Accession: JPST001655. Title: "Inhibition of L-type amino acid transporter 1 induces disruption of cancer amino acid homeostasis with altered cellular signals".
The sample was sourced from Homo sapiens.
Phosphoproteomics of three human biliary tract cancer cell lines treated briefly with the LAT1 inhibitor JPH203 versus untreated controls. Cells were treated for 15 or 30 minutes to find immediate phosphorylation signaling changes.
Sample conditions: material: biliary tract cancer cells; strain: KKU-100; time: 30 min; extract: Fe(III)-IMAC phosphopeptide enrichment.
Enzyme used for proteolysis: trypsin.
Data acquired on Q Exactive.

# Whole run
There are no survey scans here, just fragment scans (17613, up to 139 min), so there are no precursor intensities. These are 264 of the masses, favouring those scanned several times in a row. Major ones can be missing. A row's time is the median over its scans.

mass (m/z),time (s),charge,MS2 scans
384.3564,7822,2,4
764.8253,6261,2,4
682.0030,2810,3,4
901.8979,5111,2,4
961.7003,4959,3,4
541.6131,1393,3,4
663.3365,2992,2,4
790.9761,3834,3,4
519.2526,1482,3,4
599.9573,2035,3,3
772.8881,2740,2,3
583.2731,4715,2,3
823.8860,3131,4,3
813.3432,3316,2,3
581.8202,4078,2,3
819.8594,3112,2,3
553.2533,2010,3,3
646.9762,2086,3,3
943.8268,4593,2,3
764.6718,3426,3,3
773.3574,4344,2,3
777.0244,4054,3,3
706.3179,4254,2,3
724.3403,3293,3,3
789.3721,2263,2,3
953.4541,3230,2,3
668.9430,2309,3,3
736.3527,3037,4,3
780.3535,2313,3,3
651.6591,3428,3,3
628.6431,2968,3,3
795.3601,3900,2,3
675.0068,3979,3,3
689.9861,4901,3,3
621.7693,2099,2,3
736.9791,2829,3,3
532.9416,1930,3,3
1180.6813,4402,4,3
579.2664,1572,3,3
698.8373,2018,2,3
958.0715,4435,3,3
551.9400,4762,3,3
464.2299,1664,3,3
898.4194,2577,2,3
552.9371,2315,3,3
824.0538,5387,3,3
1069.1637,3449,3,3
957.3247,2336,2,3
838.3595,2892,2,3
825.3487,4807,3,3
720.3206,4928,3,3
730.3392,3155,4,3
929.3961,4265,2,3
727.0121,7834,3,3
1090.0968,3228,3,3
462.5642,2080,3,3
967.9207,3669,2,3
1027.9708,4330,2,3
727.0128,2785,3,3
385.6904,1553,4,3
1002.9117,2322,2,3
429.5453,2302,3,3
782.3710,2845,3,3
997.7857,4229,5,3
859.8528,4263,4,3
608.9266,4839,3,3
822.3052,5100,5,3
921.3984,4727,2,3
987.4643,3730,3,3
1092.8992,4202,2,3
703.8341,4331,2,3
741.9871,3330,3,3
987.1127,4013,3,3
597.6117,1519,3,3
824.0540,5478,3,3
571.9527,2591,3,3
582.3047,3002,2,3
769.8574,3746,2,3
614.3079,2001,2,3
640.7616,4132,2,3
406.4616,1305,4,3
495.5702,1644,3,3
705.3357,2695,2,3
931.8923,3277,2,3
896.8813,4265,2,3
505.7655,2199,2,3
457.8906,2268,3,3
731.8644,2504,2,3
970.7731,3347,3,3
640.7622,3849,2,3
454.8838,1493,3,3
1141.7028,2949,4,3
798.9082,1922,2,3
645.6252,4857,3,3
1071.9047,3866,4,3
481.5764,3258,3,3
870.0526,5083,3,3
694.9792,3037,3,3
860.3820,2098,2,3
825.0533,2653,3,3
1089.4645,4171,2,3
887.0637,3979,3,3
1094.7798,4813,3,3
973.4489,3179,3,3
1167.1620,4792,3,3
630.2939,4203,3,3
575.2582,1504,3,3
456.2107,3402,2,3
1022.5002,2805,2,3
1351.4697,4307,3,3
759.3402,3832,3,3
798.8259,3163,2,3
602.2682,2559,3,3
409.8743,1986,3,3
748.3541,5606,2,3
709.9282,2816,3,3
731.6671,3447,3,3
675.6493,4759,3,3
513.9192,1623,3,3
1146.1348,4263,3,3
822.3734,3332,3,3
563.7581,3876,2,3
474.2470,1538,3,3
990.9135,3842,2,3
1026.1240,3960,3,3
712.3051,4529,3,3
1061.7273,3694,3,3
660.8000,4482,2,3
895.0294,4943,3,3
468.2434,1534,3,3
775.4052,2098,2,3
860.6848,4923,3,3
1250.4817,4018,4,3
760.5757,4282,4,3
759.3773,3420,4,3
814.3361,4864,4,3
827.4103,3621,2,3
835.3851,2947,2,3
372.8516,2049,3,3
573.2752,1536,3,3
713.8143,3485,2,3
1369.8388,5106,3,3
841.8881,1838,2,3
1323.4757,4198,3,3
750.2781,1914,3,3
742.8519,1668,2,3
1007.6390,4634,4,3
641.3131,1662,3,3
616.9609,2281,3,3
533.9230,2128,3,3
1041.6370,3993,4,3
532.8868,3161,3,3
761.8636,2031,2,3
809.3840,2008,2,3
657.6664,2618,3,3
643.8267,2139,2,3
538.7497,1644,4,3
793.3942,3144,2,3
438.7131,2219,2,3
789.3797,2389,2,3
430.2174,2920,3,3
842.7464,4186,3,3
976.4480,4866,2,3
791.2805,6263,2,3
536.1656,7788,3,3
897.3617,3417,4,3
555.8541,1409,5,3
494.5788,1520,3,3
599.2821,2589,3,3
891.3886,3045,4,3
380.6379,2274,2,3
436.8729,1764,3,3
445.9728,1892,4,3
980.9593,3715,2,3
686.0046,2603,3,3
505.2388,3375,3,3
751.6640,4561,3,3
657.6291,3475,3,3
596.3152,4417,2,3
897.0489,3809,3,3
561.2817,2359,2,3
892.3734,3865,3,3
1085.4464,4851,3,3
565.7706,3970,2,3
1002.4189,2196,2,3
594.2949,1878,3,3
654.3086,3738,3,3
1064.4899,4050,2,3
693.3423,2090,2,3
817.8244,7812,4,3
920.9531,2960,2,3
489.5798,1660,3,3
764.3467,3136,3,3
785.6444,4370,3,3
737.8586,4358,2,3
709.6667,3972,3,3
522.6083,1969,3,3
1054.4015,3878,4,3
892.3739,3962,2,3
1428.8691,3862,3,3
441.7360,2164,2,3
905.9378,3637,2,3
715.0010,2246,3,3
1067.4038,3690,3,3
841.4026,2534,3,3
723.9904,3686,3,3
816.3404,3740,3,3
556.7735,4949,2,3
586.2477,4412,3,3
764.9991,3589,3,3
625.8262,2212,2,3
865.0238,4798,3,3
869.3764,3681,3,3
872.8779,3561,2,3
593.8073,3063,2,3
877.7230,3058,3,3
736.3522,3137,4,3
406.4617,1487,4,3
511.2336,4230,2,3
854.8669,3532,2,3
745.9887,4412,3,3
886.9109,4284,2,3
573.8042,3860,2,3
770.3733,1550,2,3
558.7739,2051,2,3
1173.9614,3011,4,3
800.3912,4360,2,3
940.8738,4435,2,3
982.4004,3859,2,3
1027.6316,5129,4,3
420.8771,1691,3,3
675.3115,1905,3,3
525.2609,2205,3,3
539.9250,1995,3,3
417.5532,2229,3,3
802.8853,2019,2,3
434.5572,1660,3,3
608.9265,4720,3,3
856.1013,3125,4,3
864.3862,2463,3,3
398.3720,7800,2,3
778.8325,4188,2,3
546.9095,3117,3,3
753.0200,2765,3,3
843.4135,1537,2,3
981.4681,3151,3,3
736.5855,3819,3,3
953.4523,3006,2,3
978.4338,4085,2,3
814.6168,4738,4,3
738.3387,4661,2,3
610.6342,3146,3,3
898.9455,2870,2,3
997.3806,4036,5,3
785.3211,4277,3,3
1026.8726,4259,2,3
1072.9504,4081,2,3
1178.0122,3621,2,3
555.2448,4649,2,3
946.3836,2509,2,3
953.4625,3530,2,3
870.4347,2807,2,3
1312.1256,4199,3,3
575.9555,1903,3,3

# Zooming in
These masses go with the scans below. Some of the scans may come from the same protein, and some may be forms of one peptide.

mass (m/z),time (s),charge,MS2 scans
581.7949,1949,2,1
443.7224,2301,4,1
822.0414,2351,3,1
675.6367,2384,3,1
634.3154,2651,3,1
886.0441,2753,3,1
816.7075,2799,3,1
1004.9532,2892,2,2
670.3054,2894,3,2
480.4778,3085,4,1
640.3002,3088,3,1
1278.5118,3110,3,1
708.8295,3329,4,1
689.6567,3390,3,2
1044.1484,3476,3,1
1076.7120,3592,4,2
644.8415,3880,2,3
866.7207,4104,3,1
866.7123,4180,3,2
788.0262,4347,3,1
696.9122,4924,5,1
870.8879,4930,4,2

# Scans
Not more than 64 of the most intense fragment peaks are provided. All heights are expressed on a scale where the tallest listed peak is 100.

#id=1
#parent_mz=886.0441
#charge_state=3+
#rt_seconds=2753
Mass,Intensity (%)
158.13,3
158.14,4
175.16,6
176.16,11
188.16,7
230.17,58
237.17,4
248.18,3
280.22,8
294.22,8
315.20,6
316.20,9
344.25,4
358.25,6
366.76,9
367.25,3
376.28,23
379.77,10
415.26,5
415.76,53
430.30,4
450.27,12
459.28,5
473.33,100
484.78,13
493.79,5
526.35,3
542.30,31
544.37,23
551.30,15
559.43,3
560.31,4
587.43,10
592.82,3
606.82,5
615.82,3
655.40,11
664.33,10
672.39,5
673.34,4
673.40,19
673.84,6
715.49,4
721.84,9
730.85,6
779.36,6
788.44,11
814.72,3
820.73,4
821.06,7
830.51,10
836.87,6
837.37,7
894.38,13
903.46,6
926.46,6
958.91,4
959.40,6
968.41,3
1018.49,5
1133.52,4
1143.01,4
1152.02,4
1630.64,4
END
Peak identities: y1 376.28, y2 473.33, y2++ 237.17, y3 544.37, y4 673.40, y5 788.44, y6 903.46, y7 1018.49, y8 1133.52, b1 587.43, b1++ 294.22, b2 715.49, b2++ 358.25, b3 830.51, b3++ 415.76, y3-H2O 526.35, y4-H2O 655.40, b4-H3PO4++ 450.27, a1 559.43, tag ion 230.17
Match: (tmt)-K(tmt)QDS(ph)S(ph)DEDDDDDEAPK(tmt)
Chance of being right: 0.99
Protein: Chromodomain-helicase-DNA-binding protein 2 (CHD2, O14647)

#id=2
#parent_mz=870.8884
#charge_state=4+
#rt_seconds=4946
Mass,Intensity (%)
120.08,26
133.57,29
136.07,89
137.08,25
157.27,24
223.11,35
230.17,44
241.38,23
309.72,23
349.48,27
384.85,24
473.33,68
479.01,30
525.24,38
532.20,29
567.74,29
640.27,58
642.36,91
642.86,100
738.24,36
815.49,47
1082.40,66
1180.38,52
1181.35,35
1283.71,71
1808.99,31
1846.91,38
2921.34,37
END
Peak identities: y2 473.33, y5 815.49, y9 1283.71, y9++ 642.36, b6 738.24, b5-H3PO4 525.24, b6-H3PO4 640.27, b10-H3PO4 1180.38, Imm-Y 136.07, tag ion 230.17, y9++ iso1 642.86
Match: (ac)-AARDS(ph)DS(ph)EEDLVSYGTGLEPLEEGERPK(tmt)
Chance of being right: 0.50
Alternatives: (ac)-AARDS(ph)DSEEDLVS(ph)YGTGLEPLEEGERPK(tmt) (prob. 0.05)
The fragments leave the site open.
Protein: G patch domain-containing protein 1 (GPATCH1, Q9BRR8), if the peptide is right

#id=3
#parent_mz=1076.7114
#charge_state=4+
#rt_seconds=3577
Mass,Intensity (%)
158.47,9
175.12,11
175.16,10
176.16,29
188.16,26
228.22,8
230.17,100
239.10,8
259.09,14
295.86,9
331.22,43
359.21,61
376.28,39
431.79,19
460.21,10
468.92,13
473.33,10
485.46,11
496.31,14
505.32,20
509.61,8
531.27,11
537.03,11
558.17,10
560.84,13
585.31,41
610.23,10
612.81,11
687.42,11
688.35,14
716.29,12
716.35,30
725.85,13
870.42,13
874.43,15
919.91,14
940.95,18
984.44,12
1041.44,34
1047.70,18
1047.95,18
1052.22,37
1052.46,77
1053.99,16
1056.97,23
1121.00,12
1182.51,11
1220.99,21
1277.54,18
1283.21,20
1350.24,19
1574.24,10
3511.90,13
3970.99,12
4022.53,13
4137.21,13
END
Peak identities: y1 376.28, y2 505.32, y3++ 431.79, y4++ 496.31, y4+++ 331.22, y5++ 560.84, y11++ 940.95, b1 359.21, b3 585.31, b4 716.35, b6 870.42, y10-H2O++ 874.43, y13-H2O++ 1053.99, b11-H3PO4++ 725.85, b16-H3PO4++ 1041.44, b19-H3PO4++ 1220.99, a4 688.35, precursor-H3PO4++++ 1052.22, internal EE 259.09, tag ion 230.17, precursor-H3PO4++++ iso1 1052.46
Match: (tmt)-EPEMPGPREES(ph)EEEEDEDDEEEEEEEK(tmt)EK(tmt)
Chance of being right: 0.90
Protein: Protein DEK (DEK, P35659)

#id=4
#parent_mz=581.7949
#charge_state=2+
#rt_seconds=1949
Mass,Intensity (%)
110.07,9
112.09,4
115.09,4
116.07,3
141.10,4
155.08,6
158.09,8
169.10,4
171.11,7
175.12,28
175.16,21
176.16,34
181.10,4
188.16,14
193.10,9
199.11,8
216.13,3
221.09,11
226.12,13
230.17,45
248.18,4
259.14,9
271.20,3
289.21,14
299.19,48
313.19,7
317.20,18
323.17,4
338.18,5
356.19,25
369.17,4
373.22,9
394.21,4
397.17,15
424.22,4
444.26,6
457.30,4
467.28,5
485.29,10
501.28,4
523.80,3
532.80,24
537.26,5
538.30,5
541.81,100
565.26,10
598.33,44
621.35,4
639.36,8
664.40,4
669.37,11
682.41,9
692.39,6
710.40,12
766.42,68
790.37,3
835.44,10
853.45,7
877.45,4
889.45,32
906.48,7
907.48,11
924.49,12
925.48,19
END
Peak identities: y1 175.12, y3 373.22, y4 444.26, y5 501.28, y6 598.33, y7 669.37, y8 766.42, b1 397.17, b3 565.26, b6 790.37, y1-NH3 158.09, y2-NH3 259.14, y3-NH3 356.19, b3-H3PO4 467.28, b5-H3PO4 621.35, b6-H3PO4 692.39, a1 369.17, a3 537.26, precursor-H3PO4++ 532.80, internal APG 226.12, internal PAPG 323.17, internal PAPGA 394.21, internal PGAPT 424.22, Imm-R-NH3 112.09, tag ion 230.17
Match: (tmt)-S(ph)PAPGAPTR
Chance of being right: 0.99
Protein: Myb-binding protein 1A (MYBBP1A, Q9BQG0)

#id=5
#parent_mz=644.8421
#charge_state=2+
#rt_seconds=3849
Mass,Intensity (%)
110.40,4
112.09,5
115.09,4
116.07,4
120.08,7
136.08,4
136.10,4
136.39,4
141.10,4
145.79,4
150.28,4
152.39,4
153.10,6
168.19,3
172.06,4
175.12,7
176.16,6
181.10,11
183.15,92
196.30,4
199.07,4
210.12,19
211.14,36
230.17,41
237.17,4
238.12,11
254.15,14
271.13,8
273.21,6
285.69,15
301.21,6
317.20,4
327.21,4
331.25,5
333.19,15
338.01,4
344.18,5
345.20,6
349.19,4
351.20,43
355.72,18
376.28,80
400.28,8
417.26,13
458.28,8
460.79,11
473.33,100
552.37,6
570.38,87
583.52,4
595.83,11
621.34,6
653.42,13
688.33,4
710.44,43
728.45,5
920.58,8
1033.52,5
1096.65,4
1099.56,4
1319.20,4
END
Peak identities: none
Match: none found

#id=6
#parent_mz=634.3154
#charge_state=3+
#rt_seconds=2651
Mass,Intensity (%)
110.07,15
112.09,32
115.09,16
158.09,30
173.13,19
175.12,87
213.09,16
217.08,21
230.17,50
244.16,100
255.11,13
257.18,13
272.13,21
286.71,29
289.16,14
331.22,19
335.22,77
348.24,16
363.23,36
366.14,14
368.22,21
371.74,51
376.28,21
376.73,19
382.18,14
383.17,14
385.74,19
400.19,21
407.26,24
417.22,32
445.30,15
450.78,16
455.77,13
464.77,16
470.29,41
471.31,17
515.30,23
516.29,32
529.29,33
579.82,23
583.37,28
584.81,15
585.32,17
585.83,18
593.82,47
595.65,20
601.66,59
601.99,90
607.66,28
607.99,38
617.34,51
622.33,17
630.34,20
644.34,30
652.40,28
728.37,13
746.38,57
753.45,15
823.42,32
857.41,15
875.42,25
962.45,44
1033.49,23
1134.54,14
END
Peak identities: y1 175.12, y2 289.16, y3 417.22, y4 516.29, y5 617.34, y6 746.38, y7 875.42, y8 962.45, y9 1033.49, y10 1134.54, b1 331.22, b2++ 244.16, y1-NH3 158.09, y2-NH3 272.13, y3-NH3 400.19, y6-H2O 728.37, y7-H2O 857.41, b2-NH3 470.29, b3-NH3 583.37, b4-H3PO4++ 335.22, b5-H3PO4++ 385.74, b7-H3PO4++ 464.77, b8-H3PO4++ 529.29, b9-H3PO4++ 593.82, b10-H3PO4++ 644.34, precursor-H3PO4+++ 601.66, internal SE 217.08, Imm-R-NH3 112.09, tag ion 230.17, precursor-H3PO4+++ iso1 601.99
Match: (tmt)-TRLS(ph)TASEETVQNR
Chance of being right: 0.99
Protein: WD repeat-containing protein 62 (WDR62, O43379)

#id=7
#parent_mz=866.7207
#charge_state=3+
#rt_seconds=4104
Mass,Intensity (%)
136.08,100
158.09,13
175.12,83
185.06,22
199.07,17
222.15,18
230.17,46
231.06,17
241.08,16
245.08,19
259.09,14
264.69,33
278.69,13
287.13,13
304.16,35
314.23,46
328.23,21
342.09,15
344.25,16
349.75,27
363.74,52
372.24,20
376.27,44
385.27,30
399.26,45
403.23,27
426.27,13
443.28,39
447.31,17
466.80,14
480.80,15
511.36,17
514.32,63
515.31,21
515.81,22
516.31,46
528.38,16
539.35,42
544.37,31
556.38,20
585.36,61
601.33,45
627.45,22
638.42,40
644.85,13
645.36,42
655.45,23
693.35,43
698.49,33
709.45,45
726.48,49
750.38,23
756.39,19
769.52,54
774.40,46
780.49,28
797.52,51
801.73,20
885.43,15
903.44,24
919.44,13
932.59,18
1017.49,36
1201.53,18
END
Peak identities: y1 175.12, y2 304.16, y3 403.23, y4 516.31, y5 645.36, y6 774.40, y7 903.44, y8 1017.49, b2++ 222.15, b3 556.38, b3++ 278.69, b4 655.45, b4++ 328.23, b5 726.48, b5++ 363.74, b6 797.52, b6++ 399.26, b7++ 480.80, y1-NH3 158.09, y2-NH3 287.13, y6-H2O 756.39, y7-H2O 885.43, y10-H3PO4 1201.53, b2-NH3 426.27, b3-NH3 539.35, b4-NH3 638.42, b5-NH3 709.45, b6-NH3 780.49, b8-H3PO4++ 515.31, b10-H3PO4++ 601.33, a3 528.38, a4 627.45, a5 698.49, a6 769.52, internal EE-H2O 241.08, internal EE 259.09, Imm-Y 136.08, tag ion 230.17, b8-H3PO4++ iso1 515.81
Match: (tmt)-RGLVAAYS(ph)GDS(ph)DNEEELVER
Chance of being right: 0.90
Protein: RNA-binding protein 5 (RBM5, P52756)

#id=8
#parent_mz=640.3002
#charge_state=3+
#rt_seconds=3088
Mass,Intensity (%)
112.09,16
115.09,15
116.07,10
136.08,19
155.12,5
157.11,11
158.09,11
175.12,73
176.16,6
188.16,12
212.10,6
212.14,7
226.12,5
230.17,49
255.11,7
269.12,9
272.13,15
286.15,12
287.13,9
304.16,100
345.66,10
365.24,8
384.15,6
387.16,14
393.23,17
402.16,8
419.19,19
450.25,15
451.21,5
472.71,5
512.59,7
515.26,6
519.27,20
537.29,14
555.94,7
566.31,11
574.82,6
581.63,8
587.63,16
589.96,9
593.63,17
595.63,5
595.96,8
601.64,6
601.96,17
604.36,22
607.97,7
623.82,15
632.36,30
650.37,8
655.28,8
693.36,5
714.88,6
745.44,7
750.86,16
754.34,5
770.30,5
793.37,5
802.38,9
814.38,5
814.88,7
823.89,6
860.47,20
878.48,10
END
Peak identities: y1 175.12, y2 304.16, y3 419.19, y5++ 345.66, b1 393.23, b2 450.25, y1-H2O 157.11, y1-NH3 158.09, y2-H2O 286.15, y2-NH3 287.13, y3-NH3 402.16, y7-NH3++ 472.71, b3-H3PO4 519.27, b4-H3PO4 632.36, b5-H3PO4 745.44, b6-H3PO4 860.47, b8-H3PO4++ 566.31, b9-H3PO4++ 623.82, a1 365.24, internal DR 272.13, internal DRD 387.16, Imm-R-NH3 112.09, Imm-Y 136.08, tag ion 230.17
Match: (tmt)-YGS(ph)IIDRDDRDER
Chance of being right: 0.98
Protein: RNA-binding protein 5 (RBM5, P52756)

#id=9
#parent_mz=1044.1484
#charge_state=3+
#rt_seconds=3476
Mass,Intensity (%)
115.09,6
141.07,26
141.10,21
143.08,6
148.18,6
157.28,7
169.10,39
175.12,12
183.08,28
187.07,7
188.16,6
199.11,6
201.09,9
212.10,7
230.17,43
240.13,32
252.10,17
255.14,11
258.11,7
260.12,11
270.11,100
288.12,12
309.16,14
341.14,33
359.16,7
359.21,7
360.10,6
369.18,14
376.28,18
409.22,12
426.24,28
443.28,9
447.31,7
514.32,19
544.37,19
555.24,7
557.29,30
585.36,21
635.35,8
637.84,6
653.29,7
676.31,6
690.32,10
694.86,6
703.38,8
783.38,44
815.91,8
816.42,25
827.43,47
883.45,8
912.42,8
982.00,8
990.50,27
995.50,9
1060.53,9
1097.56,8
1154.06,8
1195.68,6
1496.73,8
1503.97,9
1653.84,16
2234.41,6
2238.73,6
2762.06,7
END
Peak identities: y1 175.12, y4 426.24, y5 557.29, y7 783.38, y8 912.42, y9++ 635.35, y13 1653.84, y13++ 827.43, y16++ 990.50, b2 201.09, b3 288.12, b4 359.16, y2-NH3 255.14, y4-NH3 409.22, y16-NH3++ 982.00, y18-H3PO4++ 1060.53, b2-H2O 183.08, b3-H2O 270.11, b4-H2O 341.14, a3 260.12, internal AA-CO 115.09, internal AP-CO 141.10, internal AA 143.08, internal AP 169.10, internal EG 187.07, internal PT 199.11, internal APA 240.13, internal AEG 258.11, internal PAAE 369.18, internal PAAEGE 555.24, internal SEK(tmt)E 703.38, tag ion 230.17
Match: (ac)-SASAPAAEGEGT(ph)PTQPASEK(tmt)EPEMPGPR
Chance of being right: 0.90
Protein: Protein DEK (DEK, P35659)

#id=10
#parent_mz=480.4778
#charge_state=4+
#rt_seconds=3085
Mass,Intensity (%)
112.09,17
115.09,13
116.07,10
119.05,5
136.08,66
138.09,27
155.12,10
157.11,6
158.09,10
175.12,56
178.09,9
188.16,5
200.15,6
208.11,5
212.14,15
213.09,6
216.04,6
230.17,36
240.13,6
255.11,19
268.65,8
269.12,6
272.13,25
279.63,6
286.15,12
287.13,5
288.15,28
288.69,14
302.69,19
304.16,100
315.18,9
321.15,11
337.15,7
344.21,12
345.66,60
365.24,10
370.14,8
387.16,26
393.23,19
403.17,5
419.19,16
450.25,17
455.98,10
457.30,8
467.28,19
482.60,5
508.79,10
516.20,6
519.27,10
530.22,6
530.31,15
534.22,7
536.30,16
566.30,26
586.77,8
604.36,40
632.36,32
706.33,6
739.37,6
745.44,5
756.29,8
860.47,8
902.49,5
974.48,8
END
The same neutral mass as scan 8, at another charge and at about the same time. Shared peaks include scan 8's b1, b2, y1, y2, y3 and y5++.
Peak identities: y1 175.12, y2 304.16, y3 419.19, y4++ 288.15, y5++ 345.66, y6++ 403.17, y7+++ 321.15, b1 393.23, b2 450.25, y1-H2O 157.11, y1-NH3 158.09, y2-H2O 286.15, y2-NH3 287.13, y4-NH3++ 279.63, y5-NH3++ 337.15, y8-NH3++ 530.22, y9-NH3++ 586.77, b3-H3PO4 519.27, b4-H3PO4 632.36, b5-H3PO4 745.44, b6-H3PO4 860.47, b7-H3PO4++ 508.79, b8-H3PO4++ 566.30, a1 365.24, precursor-H3PO4++++ 455.98, internal DR 272.13, internal DRD 387.16, internal DRDE 516.20, Imm-R-NH3 112.09, Imm-Y 136.08, tag ion 230.17
Match: (tmt)-YGS(ph)IIDRDDRDER
Chance of being right: 0.99
Protein: RNA-binding protein 5 (RBM5, P52756)

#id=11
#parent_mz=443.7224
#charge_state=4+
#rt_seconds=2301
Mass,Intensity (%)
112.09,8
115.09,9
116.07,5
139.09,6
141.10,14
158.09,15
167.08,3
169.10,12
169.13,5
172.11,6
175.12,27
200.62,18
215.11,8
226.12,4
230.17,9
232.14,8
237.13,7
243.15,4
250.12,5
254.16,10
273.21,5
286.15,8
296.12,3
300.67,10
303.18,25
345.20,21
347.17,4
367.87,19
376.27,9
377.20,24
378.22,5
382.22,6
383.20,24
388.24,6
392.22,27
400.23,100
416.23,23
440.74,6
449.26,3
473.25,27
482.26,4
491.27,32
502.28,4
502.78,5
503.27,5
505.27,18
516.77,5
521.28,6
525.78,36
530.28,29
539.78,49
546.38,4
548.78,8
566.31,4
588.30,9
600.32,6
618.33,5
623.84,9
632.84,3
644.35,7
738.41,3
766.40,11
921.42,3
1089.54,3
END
Peak identities: y1 175.12, y2 232.14, y3 303.18, y4 400.23, y4++ 200.62, b1 345.20, b2 416.23, b3 473.25, b4 530.28, b6++ 392.22, b7++ 440.74, b8++ 505.27, y1-NH3 158.09, y2-NH3 215.11, y3-NH3 286.15, y4-H2O 382.22, y4-NH3 383.20, b6-NH3 766.40, b9-H3PO4++ 539.78, b10-H3PO4++ 588.30, a2 388.24, a4 502.28, internal PA-CO 141.10, internal PA 169.10, internal PAG 226.12, internal PR 254.16, Imm-R-NH3 112.09, tag ion 230.17
Match: (tmt)-DAGGPRPES(ph)PVPAGR
Chance of being right: 0.99
Protein: Phosphatidylserine synthase 2 (PTDSS2, Q9BVG9)

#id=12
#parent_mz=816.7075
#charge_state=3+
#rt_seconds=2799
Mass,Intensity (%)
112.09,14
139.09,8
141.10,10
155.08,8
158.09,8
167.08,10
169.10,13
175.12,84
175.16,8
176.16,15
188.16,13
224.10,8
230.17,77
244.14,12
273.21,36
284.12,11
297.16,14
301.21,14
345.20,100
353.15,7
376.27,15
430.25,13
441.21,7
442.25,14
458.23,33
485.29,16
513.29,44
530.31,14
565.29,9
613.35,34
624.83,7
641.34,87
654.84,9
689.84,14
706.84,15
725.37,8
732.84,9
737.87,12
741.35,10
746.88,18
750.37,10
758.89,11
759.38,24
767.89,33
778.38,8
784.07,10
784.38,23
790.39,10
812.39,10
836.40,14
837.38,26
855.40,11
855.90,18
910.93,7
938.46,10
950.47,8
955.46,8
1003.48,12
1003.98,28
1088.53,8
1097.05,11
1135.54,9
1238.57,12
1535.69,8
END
Peak identities: y1 175.12, y4 458.23, y11++ 565.29, y14++ 706.84, b1 345.20, b2 442.25, b3 513.29, b4 641.34, y1-NH3 158.09, y4-NH3 441.21, y7-NH3 725.37, y8-NH3 812.39, y15-H3PO4++ 741.35, y17-H3PO4++ 855.40, y20-H3PO4++ 1003.48, b7-H3PO4 938.46, a3 485.29, a4 613.35, internal PA-CO 141.10, internal PG 155.08, internal PA 169.10, internal PGE 284.12, internal PAQ 297.16, Imm-R-NH3 112.09, tag ion 230.17, y17-H3PO4++ iso1 855.90, y20-H3PO4++ iso1 1003.98
Match: (tmt)-DPAQPMS(ph)PGEATQSGARPADR
Chance of being right: 0.90
Protein: Myb-binding protein 1A (MYBBP1A, Q9BQG0)

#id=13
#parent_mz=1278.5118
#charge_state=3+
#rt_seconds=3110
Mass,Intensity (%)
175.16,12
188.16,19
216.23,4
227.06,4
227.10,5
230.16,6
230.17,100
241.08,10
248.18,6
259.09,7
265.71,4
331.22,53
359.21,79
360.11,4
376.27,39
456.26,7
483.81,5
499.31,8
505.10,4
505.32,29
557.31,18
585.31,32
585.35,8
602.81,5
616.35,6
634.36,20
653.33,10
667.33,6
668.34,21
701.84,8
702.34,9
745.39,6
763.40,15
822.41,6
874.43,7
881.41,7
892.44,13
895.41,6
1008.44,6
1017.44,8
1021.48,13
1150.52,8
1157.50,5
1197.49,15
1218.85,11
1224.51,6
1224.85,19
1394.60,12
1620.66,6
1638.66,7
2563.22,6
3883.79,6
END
Relative to scan 3, this peptide measures about 470.30 Da lighter. The peaks in common include scan 3's b1, b3, y1 and y2.
Peak identities: y1 376.27, y2 505.32, y3 634.36, y4 763.40, y5 892.44, y6 1021.48, y7 1150.52, y9 1394.60, y11 1638.66, b1 359.21, b2 456.26, b3 585.31, y3-H2O 616.35, y4-H2O 745.39, y5-H2O 874.43, y11-H2O 1620.66, b4-CH4SO 668.34, b6-CH4SO 822.41, a1 331.22, a3 557.31, internal PE 227.10, internal EE-H2O 241.08, internal EE 259.09, tag ion 230.17
Match: (tmt)-EPEM(ox)PGPREES(ph)EEEEDEDDEEEEEEEK(tmt)
Chance of being right: 0.90
Protein: Protein DEK (DEK, P35659)

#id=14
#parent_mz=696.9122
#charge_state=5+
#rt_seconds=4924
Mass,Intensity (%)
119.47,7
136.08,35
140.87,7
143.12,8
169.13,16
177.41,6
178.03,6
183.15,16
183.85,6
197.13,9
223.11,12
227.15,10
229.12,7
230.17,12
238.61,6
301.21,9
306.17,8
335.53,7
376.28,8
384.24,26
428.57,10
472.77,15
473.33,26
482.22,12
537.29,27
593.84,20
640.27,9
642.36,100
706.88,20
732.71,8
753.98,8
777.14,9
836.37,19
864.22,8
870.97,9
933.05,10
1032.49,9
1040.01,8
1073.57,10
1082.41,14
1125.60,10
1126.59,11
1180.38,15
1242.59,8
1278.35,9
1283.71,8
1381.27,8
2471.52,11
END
Peak identities: y1 376.28, y2 473.33, y6++ 472.77, y7 1073.57, y7++ 537.29, y8++ 593.84, y9 1283.71, y9++ 642.36, y9+++ 428.57, y10++ 706.88, y14++ 870.97, b10 1278.35, b6-H3PO4 640.27, b10-H3PO4 1180.38, internal DL 229.12, Imm-Y 136.08, tag ion 230.17
Match: (ac)-AARDS(ph)DS(ph)EEDLVSYGTGLEPLEEGERPK(tmt)
Chance of being right: 0.90
Protein: G patch domain-containing protein 1 (GPATCH1, Q9BRR8)

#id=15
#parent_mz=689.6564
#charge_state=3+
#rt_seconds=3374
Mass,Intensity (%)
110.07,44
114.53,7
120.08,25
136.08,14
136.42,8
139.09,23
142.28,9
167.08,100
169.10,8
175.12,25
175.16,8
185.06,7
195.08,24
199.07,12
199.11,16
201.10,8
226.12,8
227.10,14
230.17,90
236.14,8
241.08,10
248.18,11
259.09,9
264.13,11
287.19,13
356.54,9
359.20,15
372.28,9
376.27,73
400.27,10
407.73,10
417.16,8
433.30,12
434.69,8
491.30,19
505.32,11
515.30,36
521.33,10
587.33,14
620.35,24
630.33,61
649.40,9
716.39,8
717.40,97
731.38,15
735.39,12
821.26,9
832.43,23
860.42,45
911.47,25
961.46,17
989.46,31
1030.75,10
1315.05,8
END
Peak identities: y1 376.27, y2 491.30, y3 620.35, y4 717.40, y4++ 359.20, y5++ 407.73, b1 287.19, b2 400.27, b3 515.30, b4 630.33, b5 731.38, b6 860.42, b7 989.46, a2 372.28, a6 832.43, a7 961.46, tag ion 230.17
Match: (tmt)-GLDDTEEPS(ph)PPEDK(tmt)
Chance of being right: 0.99
Protein: Serine/threonine-protein kinase D3 (PRKD3, O94806)

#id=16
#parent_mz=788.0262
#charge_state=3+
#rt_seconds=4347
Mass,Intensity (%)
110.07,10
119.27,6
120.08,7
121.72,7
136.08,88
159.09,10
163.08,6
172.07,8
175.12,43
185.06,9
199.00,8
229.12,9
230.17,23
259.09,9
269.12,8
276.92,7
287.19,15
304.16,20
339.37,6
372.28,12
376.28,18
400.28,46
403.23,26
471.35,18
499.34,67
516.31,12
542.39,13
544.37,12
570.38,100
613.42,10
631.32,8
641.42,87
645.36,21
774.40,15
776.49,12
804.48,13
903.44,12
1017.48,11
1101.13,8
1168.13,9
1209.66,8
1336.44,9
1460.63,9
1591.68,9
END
Against scan 7, this peptide measures about 236.08 Da lighter. The peaks in common include that scan's y1, y2, y3, y4, y5, y6, y7 and y8.
Peak identities: y1 175.12, y2 304.16, y3 403.23, y4 516.31, y5 645.36, y6 774.40, y7 903.44, y8 1017.48, b1 287.19, b2 400.28, b3 499.34, b4 570.38, b5 641.42, b6 804.48, a2 372.28, a3 471.35, a4 542.39, a5 613.42, a6 776.49, internal VE 229.12, internal EE 259.09, Imm-Y 136.08, tag ion 230.17
Match: (tmt)-GLVAAYSGDS(ph)DNEEELVER
Chance of being right: 0.50
Alternatives: (tmt)-GLVAAYS(ph)GDSDNEEELVER (prob. 0.45)
The fragments leave the site open.
Protein: RNA-binding protein 5 (RBM5, P52756)

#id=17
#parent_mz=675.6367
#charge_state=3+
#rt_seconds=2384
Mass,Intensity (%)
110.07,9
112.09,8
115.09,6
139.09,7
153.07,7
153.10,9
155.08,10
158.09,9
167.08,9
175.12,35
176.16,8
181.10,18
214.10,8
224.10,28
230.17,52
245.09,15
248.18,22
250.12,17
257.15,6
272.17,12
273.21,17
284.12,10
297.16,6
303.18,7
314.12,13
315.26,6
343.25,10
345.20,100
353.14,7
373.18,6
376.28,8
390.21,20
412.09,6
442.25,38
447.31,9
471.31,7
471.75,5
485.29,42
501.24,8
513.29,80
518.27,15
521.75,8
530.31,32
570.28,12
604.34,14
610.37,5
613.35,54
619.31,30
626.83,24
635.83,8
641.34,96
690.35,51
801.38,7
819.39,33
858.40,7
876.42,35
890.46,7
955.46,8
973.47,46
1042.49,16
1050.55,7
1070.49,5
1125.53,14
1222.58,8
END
Against scan 12, the neutral mass is about 423.21 Da lighter. Shared peaks include that scan's b1, b2, b3, b4 and y1.
Peak identities: y1 175.12, y3 303.18, y4 390.21, y5 518.27, y6 619.31, y7 690.35, y8 819.39, y9 876.42, y10 973.47, b1 345.20, b2 442.25, b3 513.29, b4 641.34, y1-NH3 158.09, y4-NH3 373.18, y5-NH3 501.24, y8-H2O 801.38, y9-H2O 858.40, y10-H2O 955.46, y11-H3PO4 1042.49, y11-H3PO4++ 521.75, a3 485.29, a4 613.35, internal PG 155.08, internal PM(ox) 245.09, internal PGE 284.12, internal PAQ 297.16, internal PM(ox)S(ph) 412.09, Imm-R-NH3 112.09, tag ion 230.17
Match: (tmt)-DPAQPM(ox)S(ph)PGEATQSGAR
Chance of being right: 0.99
Protein: Myb-binding protein 1A (MYBBP1A, Q9BQG0)

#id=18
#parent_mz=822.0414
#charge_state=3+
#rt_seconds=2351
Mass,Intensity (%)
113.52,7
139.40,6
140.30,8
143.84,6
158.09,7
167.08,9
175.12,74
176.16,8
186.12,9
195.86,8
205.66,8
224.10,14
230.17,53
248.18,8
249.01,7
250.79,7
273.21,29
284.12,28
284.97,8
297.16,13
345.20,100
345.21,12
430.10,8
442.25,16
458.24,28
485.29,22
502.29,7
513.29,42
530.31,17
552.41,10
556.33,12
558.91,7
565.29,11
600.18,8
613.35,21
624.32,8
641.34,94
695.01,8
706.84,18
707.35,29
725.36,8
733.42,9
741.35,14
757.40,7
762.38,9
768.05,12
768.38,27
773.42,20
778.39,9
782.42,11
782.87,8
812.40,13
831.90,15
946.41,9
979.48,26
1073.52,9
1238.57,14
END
Relative to scan 12, this peptide measures about 16.00 Da heavier. The peaks in common include that scan's b1, b2, b3, b4, y1, y4, y11++ and y14++.
Peak identities: y1 175.12, y4 458.24, y11++ 565.29, y14++ 706.84, b1 345.20, b2 442.25, b3 513.29, b4 641.34, y1-NH3 158.09, y7-NH3 725.36, y8-NH3 812.40, y15-H3PO4++ 741.35, b4-NH3 624.32, a3 485.29, a4 613.35, internal PGE 284.12, internal PAQ 297.16, tag ion 230.17, y14++ iso1 707.35
Match: (tmt)-DPAQPM(ox)S(ph)PGEATQSGARPADR
Chance of being right: 0.90
Protein: Myb-binding protein 1A (MYBBP1A, Q9BQG0)

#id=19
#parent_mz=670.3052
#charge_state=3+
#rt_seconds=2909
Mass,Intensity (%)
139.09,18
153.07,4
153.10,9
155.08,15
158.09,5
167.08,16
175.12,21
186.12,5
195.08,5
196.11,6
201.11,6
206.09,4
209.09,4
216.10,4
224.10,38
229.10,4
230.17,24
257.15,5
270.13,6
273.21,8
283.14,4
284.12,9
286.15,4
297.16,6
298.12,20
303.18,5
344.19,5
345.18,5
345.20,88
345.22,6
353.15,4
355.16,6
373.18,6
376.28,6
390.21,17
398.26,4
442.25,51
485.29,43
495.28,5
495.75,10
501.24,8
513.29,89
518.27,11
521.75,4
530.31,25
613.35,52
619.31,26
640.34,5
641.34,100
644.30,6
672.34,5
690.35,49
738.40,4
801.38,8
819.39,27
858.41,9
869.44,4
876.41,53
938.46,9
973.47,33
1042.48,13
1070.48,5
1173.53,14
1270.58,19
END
Compared with scan 17, this peptide measures about 15.99 Da lighter. The peaks in common include scan 17's y3, y4, y5, y6, y7, y8, y9 and y10.
Peak identities: y1 175.12, y3 303.18, y4 390.21, y5 518.27, y6 619.31, y7 690.35, y8 819.39, y9 876.41, y10 973.47, b1 345.20, b2 442.25, b3 513.29, b4 641.34, b5 738.40, b6 869.44, y1-NH3 158.09, y3-NH3 286.15, y4-NH3 373.18, y5-NH3 501.24, y7-H2O 672.34, y8-H2O 801.38, y9-H2O 858.41, y11-H3PO4 1042.48, y11-H3PO4++ 521.75, y12-H3PO4 1173.53, y13-H3PO4 1270.58, b3-H2O 495.28, b7-H3PO4 938.46, a3 485.29, a4 613.35, internal PG 155.08, internal PM-CO 201.11, internal QS 216.10, internal PM 229.10, internal PGE 284.12, internal PAQ 297.16, internal PGEA 355.16, tag ion 230.17
Match: (tmt)-DPAQPMS(ph)PGEATQSGAR
Chance of being right: 0.99
Protein: Myb-binding protein 1A (MYBBP1A, Q9BQG0)

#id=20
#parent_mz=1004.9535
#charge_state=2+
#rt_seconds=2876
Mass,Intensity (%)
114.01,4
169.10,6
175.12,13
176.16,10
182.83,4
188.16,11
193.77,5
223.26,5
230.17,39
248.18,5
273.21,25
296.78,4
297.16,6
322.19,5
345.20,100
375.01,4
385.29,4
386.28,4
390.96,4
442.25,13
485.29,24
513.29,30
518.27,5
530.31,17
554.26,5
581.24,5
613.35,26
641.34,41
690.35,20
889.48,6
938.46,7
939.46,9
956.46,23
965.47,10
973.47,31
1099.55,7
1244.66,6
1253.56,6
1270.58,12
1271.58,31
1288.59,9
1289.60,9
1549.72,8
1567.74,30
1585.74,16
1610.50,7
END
The same neutral mass as scan 19, at another charge. Shared peaks include that scan's b1, b2, b3, b4, y1, y5, y7 and y10.
Peak identities: y1 175.12, y5 518.27, y7 690.35, y10 973.47, b1 345.20, b2 442.25, b3 513.29, b4 641.34, y13-H3PO4 1270.58, b7-H3PO4 938.46, a3 485.29, a4 613.35, internal PA 169.10, internal PAQ 297.16, tag ion 230.17
Match: (tmt)-DPAQPMS(ph)PGEATQSGAR
Chance of being right: 0.99
Protein: Myb-binding protein 1A (MYBBP1A, Q9BQG0)

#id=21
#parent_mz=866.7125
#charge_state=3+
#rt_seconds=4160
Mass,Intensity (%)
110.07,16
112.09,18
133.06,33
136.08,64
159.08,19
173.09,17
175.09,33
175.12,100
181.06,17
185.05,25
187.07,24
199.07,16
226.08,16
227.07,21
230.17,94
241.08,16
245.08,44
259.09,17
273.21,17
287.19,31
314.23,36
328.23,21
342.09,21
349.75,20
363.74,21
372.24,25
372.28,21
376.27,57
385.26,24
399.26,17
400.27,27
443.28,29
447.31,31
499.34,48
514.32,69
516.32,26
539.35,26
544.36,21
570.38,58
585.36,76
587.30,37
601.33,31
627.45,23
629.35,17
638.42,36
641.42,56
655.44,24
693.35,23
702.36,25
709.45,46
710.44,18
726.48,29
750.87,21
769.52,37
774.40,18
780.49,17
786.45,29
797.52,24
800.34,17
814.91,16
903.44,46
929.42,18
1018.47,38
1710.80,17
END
Same precursor as scan 7. Recurring here: that scan's b5, b5++, b6, b6++, y1, y4, y6 and y7.
Peak identities: y1 175.12, y4 516.32, y6 774.40, y7 903.44, b4 655.44, b4++ 328.23, b5 726.48, b5++ 363.74, b6 797.52, b6++ 399.26, b3-NH3 539.35, b4-NH3 638.42, b5-NH3 709.45, b6-NH3 780.49, b10-H3PO4++ 601.33, a4 627.45, a6 769.52, Imm-R-NH3 112.09, Imm-Y 136.08, tag ion 230.17
Match: (tmt)-RGLVAAYS(ph)GDS(ph)DNEEELVER
Chance of being right: 0.85
Protein: RNA-binding protein 5 (RBM5, P52756)

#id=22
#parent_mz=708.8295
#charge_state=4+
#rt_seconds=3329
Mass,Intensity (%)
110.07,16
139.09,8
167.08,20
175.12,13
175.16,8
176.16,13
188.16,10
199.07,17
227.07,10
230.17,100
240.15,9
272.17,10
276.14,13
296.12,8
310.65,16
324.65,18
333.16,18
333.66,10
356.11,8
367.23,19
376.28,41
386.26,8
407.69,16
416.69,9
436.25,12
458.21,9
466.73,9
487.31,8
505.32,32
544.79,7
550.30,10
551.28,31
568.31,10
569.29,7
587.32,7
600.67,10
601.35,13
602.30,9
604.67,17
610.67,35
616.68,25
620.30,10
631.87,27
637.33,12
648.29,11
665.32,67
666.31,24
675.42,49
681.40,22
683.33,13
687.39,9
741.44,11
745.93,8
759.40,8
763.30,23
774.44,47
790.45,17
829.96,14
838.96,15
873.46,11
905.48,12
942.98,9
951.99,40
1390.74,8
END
Peak identities: y1 376.28, y2 505.32, y4 675.42, y5 790.45, y6 905.48, y7++ 631.87, y8++ 681.40, y9++ 745.93, y10++ 774.44, y11++ 838.96, b1 367.23, b4 763.30, y2-H2O 487.31, y11-H2O++ 829.96, b2-H3PO4 436.25, b3-H3PO4 551.28, b3-H3PO4++ 276.14, b4-H3PO4 665.32, b4-H3PO4++ 333.16, internal VK(tmt)DD 687.39, Imm-H 110.07, tag ion 230.17
Match: (tmt)-HS(ph)DNPS(ph)EEGEVK(tmt)DDGLEK(tmt)
Chance of being right: 0.99
Protein: Chromodomain-helicase-DNA-binding protein 2 (CHD2, O14647)

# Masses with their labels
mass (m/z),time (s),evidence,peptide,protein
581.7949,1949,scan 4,(tmt)-S(ph)PAPGAPTR,MYBBP1A
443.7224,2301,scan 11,(tmt)-DAGGPRPES(ph)PVPAGR,PTDSS2
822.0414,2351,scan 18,(tmt)-DPAQPM(ox)S(ph)PGEATQSGARPADR,MYBBP1A
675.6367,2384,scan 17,(tmt)-DPAQPM(ox)S(ph)PGEATQSGAR,MYBBP1A
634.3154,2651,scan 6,(tmt)-TRLS(ph)TASEETVQNR,WDR62
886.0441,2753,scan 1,(tmt)-K(tmt)QDS(ph)S(ph)DEDDDDDEAPK(tmt),CHD2
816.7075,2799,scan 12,(tmt)-DPAQPMS(ph)PGEATQSGARPADR,MYBBP1A
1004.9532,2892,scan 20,(tmt)-DPAQPMS(ph)PGEATQSGAR,MYBBP1A
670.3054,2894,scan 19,(tmt)-DPAQPMS(ph)PGEATQSGAR,MYBBP1A
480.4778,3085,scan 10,(tmt)-YGS(ph)IIDRDDRDER,RBM5
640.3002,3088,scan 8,(tmt)-YGS(ph)IIDRDDRDER,RBM5
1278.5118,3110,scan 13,(tmt)-EPEM(ox)PGPREES(ph)EEEEDEDDEEEEEEEK(tmt),DEK
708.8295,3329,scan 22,(tmt)-HS(ph)DNPS(ph)EEGEVK(tmt)DDGLEK(tmt),CHD2
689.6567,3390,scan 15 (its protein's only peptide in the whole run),(tmt)-GLDDTEEPS(ph)PPEDK(tmt),PRKD3 (rests on one peptide)
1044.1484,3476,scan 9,(ac)-SASAPAAEGEGT(ph)PTQPASEK(tmt)EPEMPGPR,DEK
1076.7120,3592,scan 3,(tmt)-EPEMPGPREES(ph)EEEEDEDDEEEEEEEK(tmt)EK(tmt),DEK
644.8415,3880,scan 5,not assigned,-
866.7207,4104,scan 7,(tmt)-RGLVAAYS(ph)GDS(ph)DNEEELVER,RBM5
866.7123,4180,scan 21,(tmt)-RGLVAAYS(ph)GDS(ph)DNEEELVER,RBM5
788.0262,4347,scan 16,(tmt)-GLVAAYSGDS(ph)DNEEELVER (site uncertain),RBM5
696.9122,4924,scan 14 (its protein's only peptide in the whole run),(ac)-AARDS(ph)DS(ph)EEDLVSYGTGLEPLEEGERPK(tmt),GPATCH1 (rests on one peptide)
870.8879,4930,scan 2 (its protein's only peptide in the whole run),(ac)-AARDS(ph)DS(ph)EEDLVSYGTGLEPLEEGERPK(tmt) (only a guess),"GPATCH1, if the peptide is right (rests on one peptide)"

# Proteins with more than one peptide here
- Scans 1 and 22: 2 peptides of Chromodomain-helicase-DNA-binding protein 2 (CHD2, O14647). These scans cover residues 204-219 and 1368-1385 of its 1828 residues.
- Scans 3, 9 and 13: 3 peptides of Protein DEK (DEK, P35659). These scans cover residues 2-50 of its 375 residues.
- Scans 4, 12, 17, 18, 19 and 20: 3 peptides of Myb-binding protein 1A (MYBBP1A, Q9BQG0). These scans cover residues 5-25 and 1232-1240 of its 1328 residues.
- Scans 7, 8, 10, 16 and 21: 3 peptides of RNA-binding protein 5 (RBM5, P52756). These scans cover residues 16-28 and 614-633 of its 815 residues.